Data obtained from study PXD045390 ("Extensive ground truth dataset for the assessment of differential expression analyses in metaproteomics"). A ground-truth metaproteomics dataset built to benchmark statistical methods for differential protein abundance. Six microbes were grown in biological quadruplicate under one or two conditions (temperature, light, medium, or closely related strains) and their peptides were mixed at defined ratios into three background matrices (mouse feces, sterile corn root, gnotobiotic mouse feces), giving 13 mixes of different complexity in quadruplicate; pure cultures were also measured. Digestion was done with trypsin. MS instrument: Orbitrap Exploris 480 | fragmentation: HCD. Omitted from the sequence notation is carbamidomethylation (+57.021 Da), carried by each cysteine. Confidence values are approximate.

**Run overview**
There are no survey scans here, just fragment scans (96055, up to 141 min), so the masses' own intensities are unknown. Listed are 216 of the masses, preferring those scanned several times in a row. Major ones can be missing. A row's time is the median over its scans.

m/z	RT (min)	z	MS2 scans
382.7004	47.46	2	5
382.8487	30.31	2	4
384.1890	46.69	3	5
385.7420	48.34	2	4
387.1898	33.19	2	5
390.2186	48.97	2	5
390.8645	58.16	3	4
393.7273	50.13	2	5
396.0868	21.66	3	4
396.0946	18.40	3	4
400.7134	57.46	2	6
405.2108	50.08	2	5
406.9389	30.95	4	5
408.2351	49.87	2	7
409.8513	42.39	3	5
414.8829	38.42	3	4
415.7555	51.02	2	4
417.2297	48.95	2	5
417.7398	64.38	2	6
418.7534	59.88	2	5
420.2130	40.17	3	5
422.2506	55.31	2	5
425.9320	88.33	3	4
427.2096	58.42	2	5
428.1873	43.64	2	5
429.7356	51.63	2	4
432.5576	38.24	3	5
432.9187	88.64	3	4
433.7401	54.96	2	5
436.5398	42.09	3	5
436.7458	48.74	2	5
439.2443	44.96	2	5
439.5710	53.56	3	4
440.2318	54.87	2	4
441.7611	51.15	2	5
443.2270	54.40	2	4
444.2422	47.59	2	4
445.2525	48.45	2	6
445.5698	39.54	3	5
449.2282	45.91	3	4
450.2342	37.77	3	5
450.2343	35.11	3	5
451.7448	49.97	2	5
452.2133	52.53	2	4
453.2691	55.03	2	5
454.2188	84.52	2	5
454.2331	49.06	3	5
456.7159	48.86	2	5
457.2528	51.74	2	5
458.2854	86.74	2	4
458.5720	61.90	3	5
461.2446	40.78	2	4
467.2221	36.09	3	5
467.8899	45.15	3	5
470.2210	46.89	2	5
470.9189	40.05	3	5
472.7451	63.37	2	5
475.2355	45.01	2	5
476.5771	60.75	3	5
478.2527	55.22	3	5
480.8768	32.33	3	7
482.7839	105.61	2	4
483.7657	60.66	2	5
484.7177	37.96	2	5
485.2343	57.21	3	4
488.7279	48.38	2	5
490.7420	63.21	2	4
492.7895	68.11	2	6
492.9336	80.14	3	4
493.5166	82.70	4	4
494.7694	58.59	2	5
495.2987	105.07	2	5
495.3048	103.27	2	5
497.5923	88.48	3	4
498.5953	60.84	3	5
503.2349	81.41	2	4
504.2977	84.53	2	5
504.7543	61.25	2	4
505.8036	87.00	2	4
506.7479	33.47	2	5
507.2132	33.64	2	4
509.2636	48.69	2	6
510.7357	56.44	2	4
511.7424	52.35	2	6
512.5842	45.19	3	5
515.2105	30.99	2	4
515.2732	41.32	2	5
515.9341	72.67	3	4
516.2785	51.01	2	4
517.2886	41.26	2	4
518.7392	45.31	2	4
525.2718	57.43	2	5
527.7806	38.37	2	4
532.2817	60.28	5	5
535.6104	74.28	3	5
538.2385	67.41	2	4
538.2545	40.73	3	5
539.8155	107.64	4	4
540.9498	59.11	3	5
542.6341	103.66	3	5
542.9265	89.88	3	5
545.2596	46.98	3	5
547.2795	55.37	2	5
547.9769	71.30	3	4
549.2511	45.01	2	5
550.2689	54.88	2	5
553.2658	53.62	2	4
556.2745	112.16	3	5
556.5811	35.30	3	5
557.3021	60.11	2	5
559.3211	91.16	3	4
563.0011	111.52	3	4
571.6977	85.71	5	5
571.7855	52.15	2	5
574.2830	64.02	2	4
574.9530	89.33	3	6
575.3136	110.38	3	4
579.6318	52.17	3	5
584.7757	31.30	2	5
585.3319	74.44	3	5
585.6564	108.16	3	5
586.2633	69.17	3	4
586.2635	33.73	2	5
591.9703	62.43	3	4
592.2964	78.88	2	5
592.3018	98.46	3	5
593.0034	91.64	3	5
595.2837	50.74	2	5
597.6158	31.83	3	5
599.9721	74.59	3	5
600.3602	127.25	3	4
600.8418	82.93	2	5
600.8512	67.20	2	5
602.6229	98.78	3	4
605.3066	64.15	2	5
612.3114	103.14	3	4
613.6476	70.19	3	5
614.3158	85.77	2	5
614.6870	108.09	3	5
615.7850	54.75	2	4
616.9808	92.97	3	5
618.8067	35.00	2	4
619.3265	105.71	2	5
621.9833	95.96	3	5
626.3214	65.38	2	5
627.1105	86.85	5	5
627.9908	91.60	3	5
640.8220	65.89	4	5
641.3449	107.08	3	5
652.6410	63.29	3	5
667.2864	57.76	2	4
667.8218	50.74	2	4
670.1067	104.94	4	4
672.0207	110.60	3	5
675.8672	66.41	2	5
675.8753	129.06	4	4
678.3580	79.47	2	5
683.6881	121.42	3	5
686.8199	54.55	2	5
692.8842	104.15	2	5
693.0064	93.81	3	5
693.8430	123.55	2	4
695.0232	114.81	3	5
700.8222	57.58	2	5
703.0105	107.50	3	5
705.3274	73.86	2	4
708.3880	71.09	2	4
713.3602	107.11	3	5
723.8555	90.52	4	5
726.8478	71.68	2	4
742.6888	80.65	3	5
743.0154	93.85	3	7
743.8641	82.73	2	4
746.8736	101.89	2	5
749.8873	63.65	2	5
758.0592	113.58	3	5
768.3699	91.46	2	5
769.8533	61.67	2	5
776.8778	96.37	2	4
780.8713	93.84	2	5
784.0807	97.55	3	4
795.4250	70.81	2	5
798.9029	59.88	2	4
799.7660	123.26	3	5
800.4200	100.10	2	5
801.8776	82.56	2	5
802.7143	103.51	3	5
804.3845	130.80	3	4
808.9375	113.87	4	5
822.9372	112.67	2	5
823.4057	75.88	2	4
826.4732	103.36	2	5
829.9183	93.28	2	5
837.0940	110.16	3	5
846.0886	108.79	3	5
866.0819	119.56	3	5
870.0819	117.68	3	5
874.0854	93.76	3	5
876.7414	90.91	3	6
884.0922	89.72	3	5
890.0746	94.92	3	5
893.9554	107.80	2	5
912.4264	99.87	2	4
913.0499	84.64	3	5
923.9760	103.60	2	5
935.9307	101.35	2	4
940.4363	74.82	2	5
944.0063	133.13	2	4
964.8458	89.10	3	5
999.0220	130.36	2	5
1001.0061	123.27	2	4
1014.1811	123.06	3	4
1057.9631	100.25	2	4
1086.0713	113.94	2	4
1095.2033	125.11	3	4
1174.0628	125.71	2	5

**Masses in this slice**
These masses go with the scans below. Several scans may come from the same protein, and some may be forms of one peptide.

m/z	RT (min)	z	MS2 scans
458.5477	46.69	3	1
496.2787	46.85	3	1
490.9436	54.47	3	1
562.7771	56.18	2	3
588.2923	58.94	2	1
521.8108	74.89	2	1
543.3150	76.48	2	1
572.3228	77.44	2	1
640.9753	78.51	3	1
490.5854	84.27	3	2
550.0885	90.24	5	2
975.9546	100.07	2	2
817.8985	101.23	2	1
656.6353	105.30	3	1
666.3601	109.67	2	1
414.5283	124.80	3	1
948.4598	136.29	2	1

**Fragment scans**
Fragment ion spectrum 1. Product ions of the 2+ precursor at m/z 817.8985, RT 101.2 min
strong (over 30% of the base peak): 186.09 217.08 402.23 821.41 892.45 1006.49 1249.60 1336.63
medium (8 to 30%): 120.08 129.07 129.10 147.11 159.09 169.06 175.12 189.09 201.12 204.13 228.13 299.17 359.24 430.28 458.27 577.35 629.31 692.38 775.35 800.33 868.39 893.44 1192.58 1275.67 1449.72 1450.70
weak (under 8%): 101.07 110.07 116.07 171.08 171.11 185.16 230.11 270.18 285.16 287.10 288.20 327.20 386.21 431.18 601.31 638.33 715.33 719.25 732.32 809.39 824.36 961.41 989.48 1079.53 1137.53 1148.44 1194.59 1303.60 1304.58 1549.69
Suggested sequence: GQLSGWNAEDFAAIR
Confidence: secure
Source protein: Phosphonate monoester hydrolase (pehA, Q1MA99, Rhizobium johnstonii)
What each peak is: imm. Q = 101.07 | imm. F = 120.08 | imm. W = 159.09 | b2-NH3 = 169.06 | y1 = 175.12 | b2 = 186.09 | int LS = 201.12 | y2 = 288.20 | b3 = 299.17 | y3 = 359.24 | y4 = 430.28 | y5 = 577.35 | a6 = 601.31 | b6 = 629.31 | y6 = 692.38 | prec-NH3^2+ = 809.39 | y7 = 821.41 | y8 = 892.45 | y9-NH3 = 989.48 | y9 = 1006.49 | y10 = 1192.58 | y11 = 1249.60 | y12 = 1336.63 | y13 = 1449.72
Looks chimeric with: TDVDGNLWSSAADGVHCFDPTGK (3+), giving y1 = 147.11 | y2 = 204.13 | b2 = 217.08 | y4 = 402.23 | b4 = 431.18 | b7 = 715.33 | y7 = 824.36

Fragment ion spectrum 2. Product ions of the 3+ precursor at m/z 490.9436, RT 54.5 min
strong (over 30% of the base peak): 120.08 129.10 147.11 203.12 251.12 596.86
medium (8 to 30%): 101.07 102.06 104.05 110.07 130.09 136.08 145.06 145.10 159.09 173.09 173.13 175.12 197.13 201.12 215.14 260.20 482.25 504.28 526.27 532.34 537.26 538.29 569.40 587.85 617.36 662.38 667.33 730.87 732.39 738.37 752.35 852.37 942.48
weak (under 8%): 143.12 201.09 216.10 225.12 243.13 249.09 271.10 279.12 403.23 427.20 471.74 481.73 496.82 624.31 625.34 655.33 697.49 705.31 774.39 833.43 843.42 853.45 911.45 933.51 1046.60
Suggested sequence: FMEATGHKPLVLK
Confidence: secure
Source protein: YbaK/aminoacyl-tRNA synthetase-associated domain-containing protein (RL4572, Q1MAI3, Rhizobium johnstonii)
What each peak is: imm. E = 102.06 | imm. M = 104.05 | imm. H = 110.07 | imm. F = 120.08 | y1-H2O = 129.10 | y1-NH3 = 130.09 | y1 = 147.11 | a2 = 251.12 | y2 = 260.20 | b2 = 279.12 | y9^2+ = 496.82 | y10^2+ = 532.34 | y5 = 569.40 | y11-H2O^2+ = 587.85 | y11^2+ = 596.86 | y12^2+ = 662.38 | y6 = 697.49

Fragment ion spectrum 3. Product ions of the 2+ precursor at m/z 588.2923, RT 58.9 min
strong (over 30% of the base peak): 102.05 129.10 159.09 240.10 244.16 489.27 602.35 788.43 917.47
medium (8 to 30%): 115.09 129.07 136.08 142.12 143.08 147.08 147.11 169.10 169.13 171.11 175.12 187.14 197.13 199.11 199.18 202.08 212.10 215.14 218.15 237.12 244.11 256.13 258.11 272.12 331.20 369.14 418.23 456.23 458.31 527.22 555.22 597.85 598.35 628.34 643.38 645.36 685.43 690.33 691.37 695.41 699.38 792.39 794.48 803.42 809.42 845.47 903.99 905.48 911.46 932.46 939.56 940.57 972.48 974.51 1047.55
Suggested sequence: EQEWIASSPK at M+1
Confidence: probable
Source protein: Energy-dependent translational throttle protein EttA (ettA, Q1ME07, Rhizobium johnstonii)
What each peak is: a1 = 102.05 | y1-H2O = 129.10 | y1 = 147.11 | imm. W = 159.09 | b2-H2O = 240.10 | y2 = 244.16 | b2 = 258.11 | int SSP = 272.12 | y3 = 331.20 | b3-H2O = 369.14 | y4 = 418.23 | y5 = 489.27 | b4-H2O = 555.22 | y6 = 602.35 | y7 = 788.43 | y8 = 917.47

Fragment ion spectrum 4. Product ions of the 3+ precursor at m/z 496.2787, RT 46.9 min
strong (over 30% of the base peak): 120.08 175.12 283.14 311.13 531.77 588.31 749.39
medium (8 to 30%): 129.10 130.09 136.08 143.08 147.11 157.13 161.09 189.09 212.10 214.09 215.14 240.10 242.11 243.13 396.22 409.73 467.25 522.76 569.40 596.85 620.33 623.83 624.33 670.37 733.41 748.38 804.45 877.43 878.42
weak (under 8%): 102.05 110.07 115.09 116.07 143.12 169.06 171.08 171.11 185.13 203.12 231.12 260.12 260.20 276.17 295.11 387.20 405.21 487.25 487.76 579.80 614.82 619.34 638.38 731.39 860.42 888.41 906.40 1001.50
Relative to scan 2, the neutral mass is about 16.01 Da heavier. Recurring here: that scan's y1, y2, y5 and y11^2+. Shifted by that mass, divided by the ion's charge: that scan's y12^2+ to 670.37.
Suggested sequence: FM(+15.99)EATGHKPLVLK
Confidence: probable
Source protein: YbaK/aminoacyl-tRNA synthetase-associated domain-containing protein (RL4572, Q1MAI3, Rhizobium johnstonii)
What each peak is: imm. E = 102.05 | imm. H = 110.07 | imm. F = 120.08 | y1-H2O = 129.10 | y1-NH3 = 130.09 | y1 = 147.11 | y2 = 260.20 | b2 = 295.11 | y5 = 569.40 | y11^2+ = 596.85 | y12^2+ = 670.37
Looks chimeric with: IEETLETR (2+), giving y1 = 175.12 | b2 = 243.13 | y2 = 276.17 | y3 = 405.21 | y5 = 619.34 | y6 = 748.38 | y7 = 877.43

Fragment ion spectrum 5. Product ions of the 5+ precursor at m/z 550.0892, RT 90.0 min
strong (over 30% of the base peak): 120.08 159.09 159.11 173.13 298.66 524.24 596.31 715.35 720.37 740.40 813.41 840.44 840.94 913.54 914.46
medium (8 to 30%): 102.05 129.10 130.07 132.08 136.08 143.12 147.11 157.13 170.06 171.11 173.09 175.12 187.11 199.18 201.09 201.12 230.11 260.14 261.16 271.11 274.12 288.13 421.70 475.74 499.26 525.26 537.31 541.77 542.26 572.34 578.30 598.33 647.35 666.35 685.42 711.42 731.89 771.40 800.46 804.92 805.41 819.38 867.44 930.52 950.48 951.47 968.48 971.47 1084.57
Suggested sequence: TVDHAPVFTVAESVALRDEIPGGHTK
Confidence: probable
Source protein: YbaK/aminoacyl-tRNA synthetase-associated domain-containing protein (RL4572, Q1MAI3, Rhizobium johnstonii)
What each peak is: imm. E = 102.05 | imm. F = 120.08 | y1-H2O = 129.10 | y1 = 147.11 | a2 = 173.13 | b2 = 201.12 | y6^2+ = 298.66 | b9-H2O^2+ = 475.74 | y5 = 499.26 | b5 = 524.24 | y6-H2O = 578.30 | y6 = 596.31 | y12^2+ = 647.35 | b7 = 720.37 | y14-NH3^2+ = 731.89 | y14^2+ = 740.40 | y15^2+ = 804.92 | y16^2+ = 840.44 | y16^2+ 13C = 840.94 | b8 = 867.44 | b9-H2O = 950.48 | b9 = 968.48
Looks chimeric with: SVLDLPSGALK (2+), giving b2 = 187.11 | y6 = 572.34 | y7 = 685.42 | y8 = 800.46 | y9 = 913.54

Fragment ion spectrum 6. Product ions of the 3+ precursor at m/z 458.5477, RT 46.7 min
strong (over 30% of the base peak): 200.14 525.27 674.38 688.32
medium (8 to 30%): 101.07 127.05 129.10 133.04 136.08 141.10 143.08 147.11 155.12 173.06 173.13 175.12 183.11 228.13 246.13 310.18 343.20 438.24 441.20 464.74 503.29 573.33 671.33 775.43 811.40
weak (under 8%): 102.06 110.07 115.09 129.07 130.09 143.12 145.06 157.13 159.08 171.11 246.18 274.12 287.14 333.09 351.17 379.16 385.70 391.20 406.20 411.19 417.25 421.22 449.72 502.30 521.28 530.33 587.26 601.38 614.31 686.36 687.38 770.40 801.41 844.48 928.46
Suggested sequence: GDCLSAVGHACVK
Confidence: secure
Source protein: Phosphonate monoester hydrolase (pehA, Q1MA99, Rhizobium johnstonii)
What each peak is: imm. H = 110.07 | y1-H2O = 129.10 | y1-NH3 = 130.09 | imm. C(cam) = 133.04 | a2 = 145.06 | y1 = 147.11 | b2 = 173.06 | y2 = 246.18 | b3 = 333.09 | y7^2+ = 385.70 | y3 = 406.20 | y8^2+ = 421.22 | y9^2+ = 464.74 | y10^2+ = 521.28 | y5 = 614.31 | y6 = 671.33 | y7 = 770.40 | y9 = 928.46
Looks chimeric with: NLYSGAYK (2+), giving b2 = 228.13 | y2 = 310.18 | b3 = 391.20 | y4 = 438.24 | y5 = 525.27 | y6 = 688.32 | y7 = 801.41

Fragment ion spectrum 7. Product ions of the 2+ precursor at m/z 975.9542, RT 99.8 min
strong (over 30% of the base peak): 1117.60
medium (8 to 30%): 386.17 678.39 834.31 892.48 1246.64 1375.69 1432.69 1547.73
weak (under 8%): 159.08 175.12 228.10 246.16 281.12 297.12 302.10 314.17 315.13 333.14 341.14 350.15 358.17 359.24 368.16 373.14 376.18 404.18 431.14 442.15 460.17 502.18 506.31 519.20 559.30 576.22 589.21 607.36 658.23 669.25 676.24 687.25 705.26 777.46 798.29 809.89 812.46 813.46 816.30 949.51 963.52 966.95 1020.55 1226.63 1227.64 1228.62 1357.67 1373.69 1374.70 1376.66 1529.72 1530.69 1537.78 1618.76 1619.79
Suggested sequence: not identified

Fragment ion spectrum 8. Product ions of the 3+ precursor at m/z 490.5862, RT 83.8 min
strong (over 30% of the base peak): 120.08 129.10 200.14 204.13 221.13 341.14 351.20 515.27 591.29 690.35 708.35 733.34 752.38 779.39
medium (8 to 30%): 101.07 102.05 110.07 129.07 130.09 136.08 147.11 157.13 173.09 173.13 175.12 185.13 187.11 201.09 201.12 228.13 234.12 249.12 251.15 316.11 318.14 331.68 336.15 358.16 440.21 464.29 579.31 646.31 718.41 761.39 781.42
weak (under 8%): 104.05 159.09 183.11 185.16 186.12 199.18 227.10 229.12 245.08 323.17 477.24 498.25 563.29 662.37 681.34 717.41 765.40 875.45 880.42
Suggested sequence: LHPENVAEDLFGK at M+1
Confidence: probable
Source protein: 3,4-dihydroxy-2-butanone 4-phosphate synthase (ribA, Q1MKK2, Rhizobium johnstonii)
What each peak is: imm. E = 102.05 | imm. H = 110.07 | imm. F = 120.08 | y1-H2O = 129.10 | y1-NH3 = 130.09 | y1 = 147.11 | y2-H2O = 186.12 | y2-NH3 = 187.11 | y2 = 204.13 | b2 = 251.15 | int AED = 316.11 | int PEN = 341.14 | y3 = 351.20 | int EDL = 358.16 | int PENV = 440.21 | y4 = 464.29 | b4 = 477.24 | a5 = 563.29 | y5 = 579.31 | b5 = 591.29 | b6 = 690.35 | y6 = 708.35 | b7 = 761.39 | y7 = 779.39
Looks chimeric with: TFSMPGWR (2+), giving y1 = 175.12 | b2 = 249.12 | b3 = 336.15 | y4 = 515.27 | y5 = 646.31 | y6 = 733.34

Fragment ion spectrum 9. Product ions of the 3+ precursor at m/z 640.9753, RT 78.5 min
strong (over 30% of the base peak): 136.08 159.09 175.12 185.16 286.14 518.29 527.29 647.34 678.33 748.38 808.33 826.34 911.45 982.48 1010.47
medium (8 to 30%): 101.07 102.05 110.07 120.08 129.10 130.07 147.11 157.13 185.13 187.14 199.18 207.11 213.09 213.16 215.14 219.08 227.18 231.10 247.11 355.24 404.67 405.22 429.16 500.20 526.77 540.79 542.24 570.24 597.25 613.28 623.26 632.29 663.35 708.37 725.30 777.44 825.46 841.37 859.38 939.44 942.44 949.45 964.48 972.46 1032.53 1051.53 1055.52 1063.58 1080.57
Suggested sequence: ACHLDQTLAYTELTER
Confidence: secure
Source protein: Phosphonate monoester hydrolase (pehA, Q1MA99, Rhizobium johnstonii)
What each peak is: imm. Q = 101.07 | imm. E = 102.05 | imm. H = 110.07 | imm. Y = 136.08 | int LA-CO = 157.13 | y1 = 175.12 | int LA = 185.13 | int TL-CO = 187.14 | int TE-H2O = 213.09 | int TL = 215.14 | int TE = 231.10 | b7-H2O^2+ = 404.67 | y4 = 518.29 | b5 = 597.25 | y5 = 647.34 | b6 = 725.30 | y6 = 748.38 | b7-H2O = 808.33 | b7 = 826.34 | y7 = 911.45 | b8 = 939.44 | y8-H2O = 964.48 | y8 = 982.48 | b9 = 1010.47

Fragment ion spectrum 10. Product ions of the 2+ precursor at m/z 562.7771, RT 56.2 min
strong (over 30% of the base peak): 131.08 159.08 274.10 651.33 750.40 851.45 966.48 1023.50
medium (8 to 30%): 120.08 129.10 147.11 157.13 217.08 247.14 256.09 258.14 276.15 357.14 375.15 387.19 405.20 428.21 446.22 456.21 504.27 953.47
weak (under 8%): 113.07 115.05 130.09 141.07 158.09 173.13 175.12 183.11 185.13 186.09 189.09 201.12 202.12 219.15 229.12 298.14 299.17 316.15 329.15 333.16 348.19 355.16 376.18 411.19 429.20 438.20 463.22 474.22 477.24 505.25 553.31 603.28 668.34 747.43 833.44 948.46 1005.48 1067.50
Suggested sequence: TGDTVFVEEK
Confidence: secure
Source protein: Integration host factor subunit beta (ihfB, Q1MM94, Rhizobium johnstonii)
What each peak is: imm. F = 120.08 | y1-H2O = 129.10 | y1-NH3 = 130.09 | a2 = 131.08 | b2-H2O = 141.07 | y1 = 147.11 | b2 = 159.08 | int TV-CO = 173.13 | int TV-H2O = 183.11 | int DT-CO = 189.09 | int TV = 201.12 | int DT = 217.08 | int VF-CO = 219.15 | int VE = 229.12 | int VF = 247.14 | b3-H2O = 256.09 | y2-H2O = 258.14 | b3 = 274.10 | y2 = 276.15 | int DTV-H2O = 298.14 | int DTV = 316.15 | int TVF = 348.19 | b4-H2O = 357.14 | b4 = 375.15 | int FVE = 376.18 | y3-H2O = 387.19 | y3 = 405.20 | a5 = 446.22 | b5-H2O = 456.21 | int DTVF = 463.22 | b5 = 474.22 | y4 = 504.27 | b6-H2O = 603.28 | y5 = 651.33 | y6 = 750.40 | y7-H2O = 833.44 | y7 = 851.45 | y8-H2O = 948.46 | y8 = 966.48 | y9-H2O = 1005.48 | y9 = 1023.50

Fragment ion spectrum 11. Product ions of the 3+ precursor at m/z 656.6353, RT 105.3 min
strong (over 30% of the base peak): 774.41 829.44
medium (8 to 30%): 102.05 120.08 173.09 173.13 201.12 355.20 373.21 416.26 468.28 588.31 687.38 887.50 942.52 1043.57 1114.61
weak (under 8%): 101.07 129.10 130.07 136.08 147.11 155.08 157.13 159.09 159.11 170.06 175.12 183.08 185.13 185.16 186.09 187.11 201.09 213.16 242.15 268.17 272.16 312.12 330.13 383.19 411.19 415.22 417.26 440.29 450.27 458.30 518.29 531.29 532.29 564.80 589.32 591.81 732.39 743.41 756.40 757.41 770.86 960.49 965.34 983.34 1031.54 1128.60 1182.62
Suggested sequence: not identified

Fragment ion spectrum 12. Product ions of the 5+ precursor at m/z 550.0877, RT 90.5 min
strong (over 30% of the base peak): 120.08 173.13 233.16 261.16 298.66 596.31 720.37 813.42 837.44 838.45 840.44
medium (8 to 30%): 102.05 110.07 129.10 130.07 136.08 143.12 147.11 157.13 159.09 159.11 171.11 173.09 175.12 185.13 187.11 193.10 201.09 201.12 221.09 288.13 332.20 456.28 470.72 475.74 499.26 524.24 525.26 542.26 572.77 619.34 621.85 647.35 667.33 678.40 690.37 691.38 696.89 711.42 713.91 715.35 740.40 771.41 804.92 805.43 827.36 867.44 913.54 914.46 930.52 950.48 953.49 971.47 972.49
The same precursor as scan 5 and at about the same time. Recurring here: that scan's y1, y5, y6, y6^2+, y12^2+, y14^2+, y15^2+ and y16^2+.
Suggested sequence: TVDHAPVFTVAESVALRDEIPGGHTK
Confidence: secure
Source protein: YbaK/aminoacyl-tRNA synthetase-associated domain-containing protein (RL4572, Q1MAI3, Rhizobium johnstonii)
What each peak is: imm. E = 102.05 | imm. H = 110.07 | imm. F = 120.08 | y1-H2O = 129.10 | int VA-CO = 143.12 | y1 = 147.11 | int AL-CO = 157.13 | int SV-CO = 159.11 | int VA = 171.11 | int AE-CO = 173.09 | a2 = 173.13 | int AL = 185.13 | int SV = 187.11 | int AE = 201.09 | b2 = 201.12 | y6^2+ = 298.66 | b9-H2O^2+ = 475.74 | y5 = 499.26 | b5 = 524.24 | y6 = 596.31 | y12^2+ = 647.35 | y7-H2O = 691.38 | y13^2+ = 696.89 | b7 = 720.37 | y14^2+ = 740.40 | y15^2+ = 804.92 | y15^2+ 13C = 805.43 | y8 = 838.45 | y16^2+ = 840.44 | b8 = 867.44 | b9-H2O = 950.48

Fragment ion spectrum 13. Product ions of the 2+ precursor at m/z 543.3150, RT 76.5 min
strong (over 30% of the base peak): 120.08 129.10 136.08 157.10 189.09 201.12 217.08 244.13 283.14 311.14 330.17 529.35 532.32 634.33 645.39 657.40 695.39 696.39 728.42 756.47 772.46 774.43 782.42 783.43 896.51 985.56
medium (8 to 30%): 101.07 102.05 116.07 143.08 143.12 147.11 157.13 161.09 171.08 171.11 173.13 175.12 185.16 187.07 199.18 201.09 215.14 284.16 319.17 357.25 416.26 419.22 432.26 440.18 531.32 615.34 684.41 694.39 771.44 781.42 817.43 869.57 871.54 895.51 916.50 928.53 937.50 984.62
Suggested sequence: SELVQIVAAR
Confidence: probable
Source protein: Integration host factor subunit beta (ihfB, Q1MM94, Rhizobium johnstonii)
What each peak is: imm. Q = 101.07 | imm. E = 102.05 | y1 = 175.12 | a2 = 189.09 | b2 = 217.08 | b3 = 330.17 | y4 = 416.26 | y5 = 529.35 | y6 = 657.40 | y7 = 756.47 | y8 = 869.57
Looks chimeric with: STLSYVLSGR (2+), giving y3 = 319.17 | y4 = 432.26 | y5 = 531.32 | y6 = 694.39 | y7 = 781.42

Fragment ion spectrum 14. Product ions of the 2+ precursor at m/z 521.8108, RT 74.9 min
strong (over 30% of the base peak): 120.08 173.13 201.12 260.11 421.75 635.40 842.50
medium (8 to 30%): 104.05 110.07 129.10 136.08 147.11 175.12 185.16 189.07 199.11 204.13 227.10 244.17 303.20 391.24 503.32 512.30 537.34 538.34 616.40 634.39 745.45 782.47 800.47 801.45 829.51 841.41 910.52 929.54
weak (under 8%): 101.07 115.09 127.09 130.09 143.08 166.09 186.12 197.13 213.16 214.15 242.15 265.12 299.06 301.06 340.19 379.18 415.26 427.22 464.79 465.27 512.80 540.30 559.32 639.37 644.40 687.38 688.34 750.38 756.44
Suggested sequence: ISPEISIVGK
Confidence: secure
Source protein: Diacylglycerol kinase (dgkA, Q1MFK5, Rhizobium johnstonii)
What each peak is: y1-H2O = 129.10 | y1-NH3 = 130.09 | y1 = 147.11 | a2 = 173.13 | y2-H2O = 186.12 | b2 = 201.12 | y2 = 204.13 | y3 = 303.20 | int PEI = 340.19 | y8^2+ = 421.75 | b4 = 427.22 | y9^2+ = 465.27 | y5 = 503.32 | b5 = 540.30 | y6 = 616.40 | int PEISIV = 639.37 | y7 = 745.45 | y8 = 842.50 | y9 = 929.54

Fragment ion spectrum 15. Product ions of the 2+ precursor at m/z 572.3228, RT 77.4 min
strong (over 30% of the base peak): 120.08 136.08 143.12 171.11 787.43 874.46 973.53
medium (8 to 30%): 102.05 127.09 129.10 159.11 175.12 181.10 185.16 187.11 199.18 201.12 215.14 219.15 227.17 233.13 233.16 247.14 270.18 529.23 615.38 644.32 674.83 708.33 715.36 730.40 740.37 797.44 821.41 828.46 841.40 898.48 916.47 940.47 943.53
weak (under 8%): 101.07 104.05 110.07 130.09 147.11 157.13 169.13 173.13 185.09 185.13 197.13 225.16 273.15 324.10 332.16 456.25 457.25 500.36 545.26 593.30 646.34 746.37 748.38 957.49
Suggested sequence: AVVSGDDLVLR
Confidence: secure
Source protein: Long-chain fatty acid--CoA ligase (pRL120368, Q1M492, Rhizobium johnstonii)
What each peak is: a2 = 143.12 | b2 = 171.11 | y1 = 175.12 | b3 = 270.18 | y4 = 500.36 | y5 = 615.38 | y6 = 730.40 | y7 = 787.43 | y8 = 874.46 | y9 = 973.53

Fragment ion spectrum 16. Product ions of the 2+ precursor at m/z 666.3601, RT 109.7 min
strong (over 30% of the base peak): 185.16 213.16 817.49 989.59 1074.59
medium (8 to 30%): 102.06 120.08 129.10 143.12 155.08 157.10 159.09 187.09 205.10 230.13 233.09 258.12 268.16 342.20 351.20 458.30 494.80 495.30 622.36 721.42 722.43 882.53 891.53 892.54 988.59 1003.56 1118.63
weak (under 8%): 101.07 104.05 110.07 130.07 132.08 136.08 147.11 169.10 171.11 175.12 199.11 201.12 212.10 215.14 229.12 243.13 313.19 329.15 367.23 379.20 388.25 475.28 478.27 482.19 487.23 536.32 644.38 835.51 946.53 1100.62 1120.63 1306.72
Suggested sequence: AWAGEPALTFLR
Confidence: secure
Source protein: Long-chain fatty acid--CoA ligase (pRL120368, Q1M492, Rhizobium johnstonii)
What each peak is: imm. E = 102.06 | imm. F = 120.08 | imm. W = 159.09 | y1 = 175.12 | a2 = 230.13 | b2 = 258.12 | y4 = 536.32 | y7 = 817.49 | y8 = 946.53 | y9 = 1003.56 | y10 = 1074.59
Looks chimeric with: VLEPGIVFSGLAK (2+), giving y1 = 147.11 | b2 = 213.16 | b3 = 342.20 | y5 = 475.28 | y6 = 622.36 | y7 = 721.42 | y9 = 891.53 | y10 = 988.59

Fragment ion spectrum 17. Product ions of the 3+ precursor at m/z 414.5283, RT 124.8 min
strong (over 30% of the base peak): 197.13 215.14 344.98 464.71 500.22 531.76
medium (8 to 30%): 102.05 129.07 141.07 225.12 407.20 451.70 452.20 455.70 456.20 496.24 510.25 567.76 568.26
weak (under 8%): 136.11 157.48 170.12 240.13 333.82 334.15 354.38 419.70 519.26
Suggested sequence: unidentified

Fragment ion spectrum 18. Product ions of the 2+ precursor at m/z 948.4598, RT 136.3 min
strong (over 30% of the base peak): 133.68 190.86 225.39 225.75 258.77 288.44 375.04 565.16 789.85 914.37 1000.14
Suggested sequence: GKTILPDWATWECYR
Confidence: outside chance
Source protein: Glycosyl hydrolase family 43 (BatF92_01820, A0A679H5P6, Bacteroides thetaiotaomicron), if the peptide is right
What each peak is: y6 = 914.37

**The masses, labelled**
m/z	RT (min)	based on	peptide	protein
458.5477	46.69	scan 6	GDCLSAVGHACVK	pehA
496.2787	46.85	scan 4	FM(+15.99)EATGHKPLVLK	YbaK/aminoacyl-tRNA synthetase-associated domain-containing protein (Q1MAI3)
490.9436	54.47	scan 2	FMEATGHKPLVLK	YbaK/aminoacyl-tRNA synthetase-associated domain-containing protein (Q1MAI3)
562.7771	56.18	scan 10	TGDTVFVEEK	ihfB
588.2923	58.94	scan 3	EQEWIASSPK at M+1	ettA
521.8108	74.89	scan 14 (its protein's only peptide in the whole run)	ISPEISIVGK	dgkA (rests on one peptide)
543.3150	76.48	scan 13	SELVQIVAAR	ihfB
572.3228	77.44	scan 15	AVVSGDDLVLR	Long-chain fatty acid--CoA ligase (Q1M492)
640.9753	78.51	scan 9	ACHLDQTLAYTELTER	pehA
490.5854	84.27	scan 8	LHPENVAEDLFGK at M+1	ribA
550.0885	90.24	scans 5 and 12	TVDHAPVFTVAESVALRDEIPGGHTK	YbaK/aminoacyl-tRNA synthetase-associated domain-containing protein (Q1MAI3)
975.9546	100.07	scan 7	unlabelled	-
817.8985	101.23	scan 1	GQLSGWNAEDFAAIR	pehA
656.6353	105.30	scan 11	unlabelled	-
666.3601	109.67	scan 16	AWAGEPALTFLR	Long-chain fatty acid--CoA ligase (Q1M492)
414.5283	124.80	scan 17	unlabelled	-
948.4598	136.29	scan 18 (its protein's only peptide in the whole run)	GKTILPDWATWECYR (only a guess)	Glycosyl hydrolase family 43 (A0A679H5P6), if the peptide is right (rests on one peptide)

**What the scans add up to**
- Scans 1, 6 and 9: 3 peptides of Phosphonate monoester hydrolase (pehA, Q1MA99, Rhizobium johnstonii). These scans cover residues 30-42, 279-293 and 497-512 of its 519 residues.
- Scans 2, 4, 5 and 12: 2 peptides of YbaK/aminoacyl-tRNA synthetase-associated domain-containing protein (RL4572, Q1MAI3, Rhizobium johnstonii). These scans cover residues 25-50 and 154-166 of its 169 residues.
- Scans 10 and 13: 2 peptides of Integration host factor subunit beta (ihfB, Q1MM94, Rhizobium johnstonii). These scans cover residues 4-13 and 66-75 of its 99 residues.
- Scans 15 and 16: 2 peptides of Long-chain fatty acid--CoA ligase (pRL120368, Q1M492, Rhizobium johnstonii). These scans cover residues 262-273 and 498-508 of its 511 residues.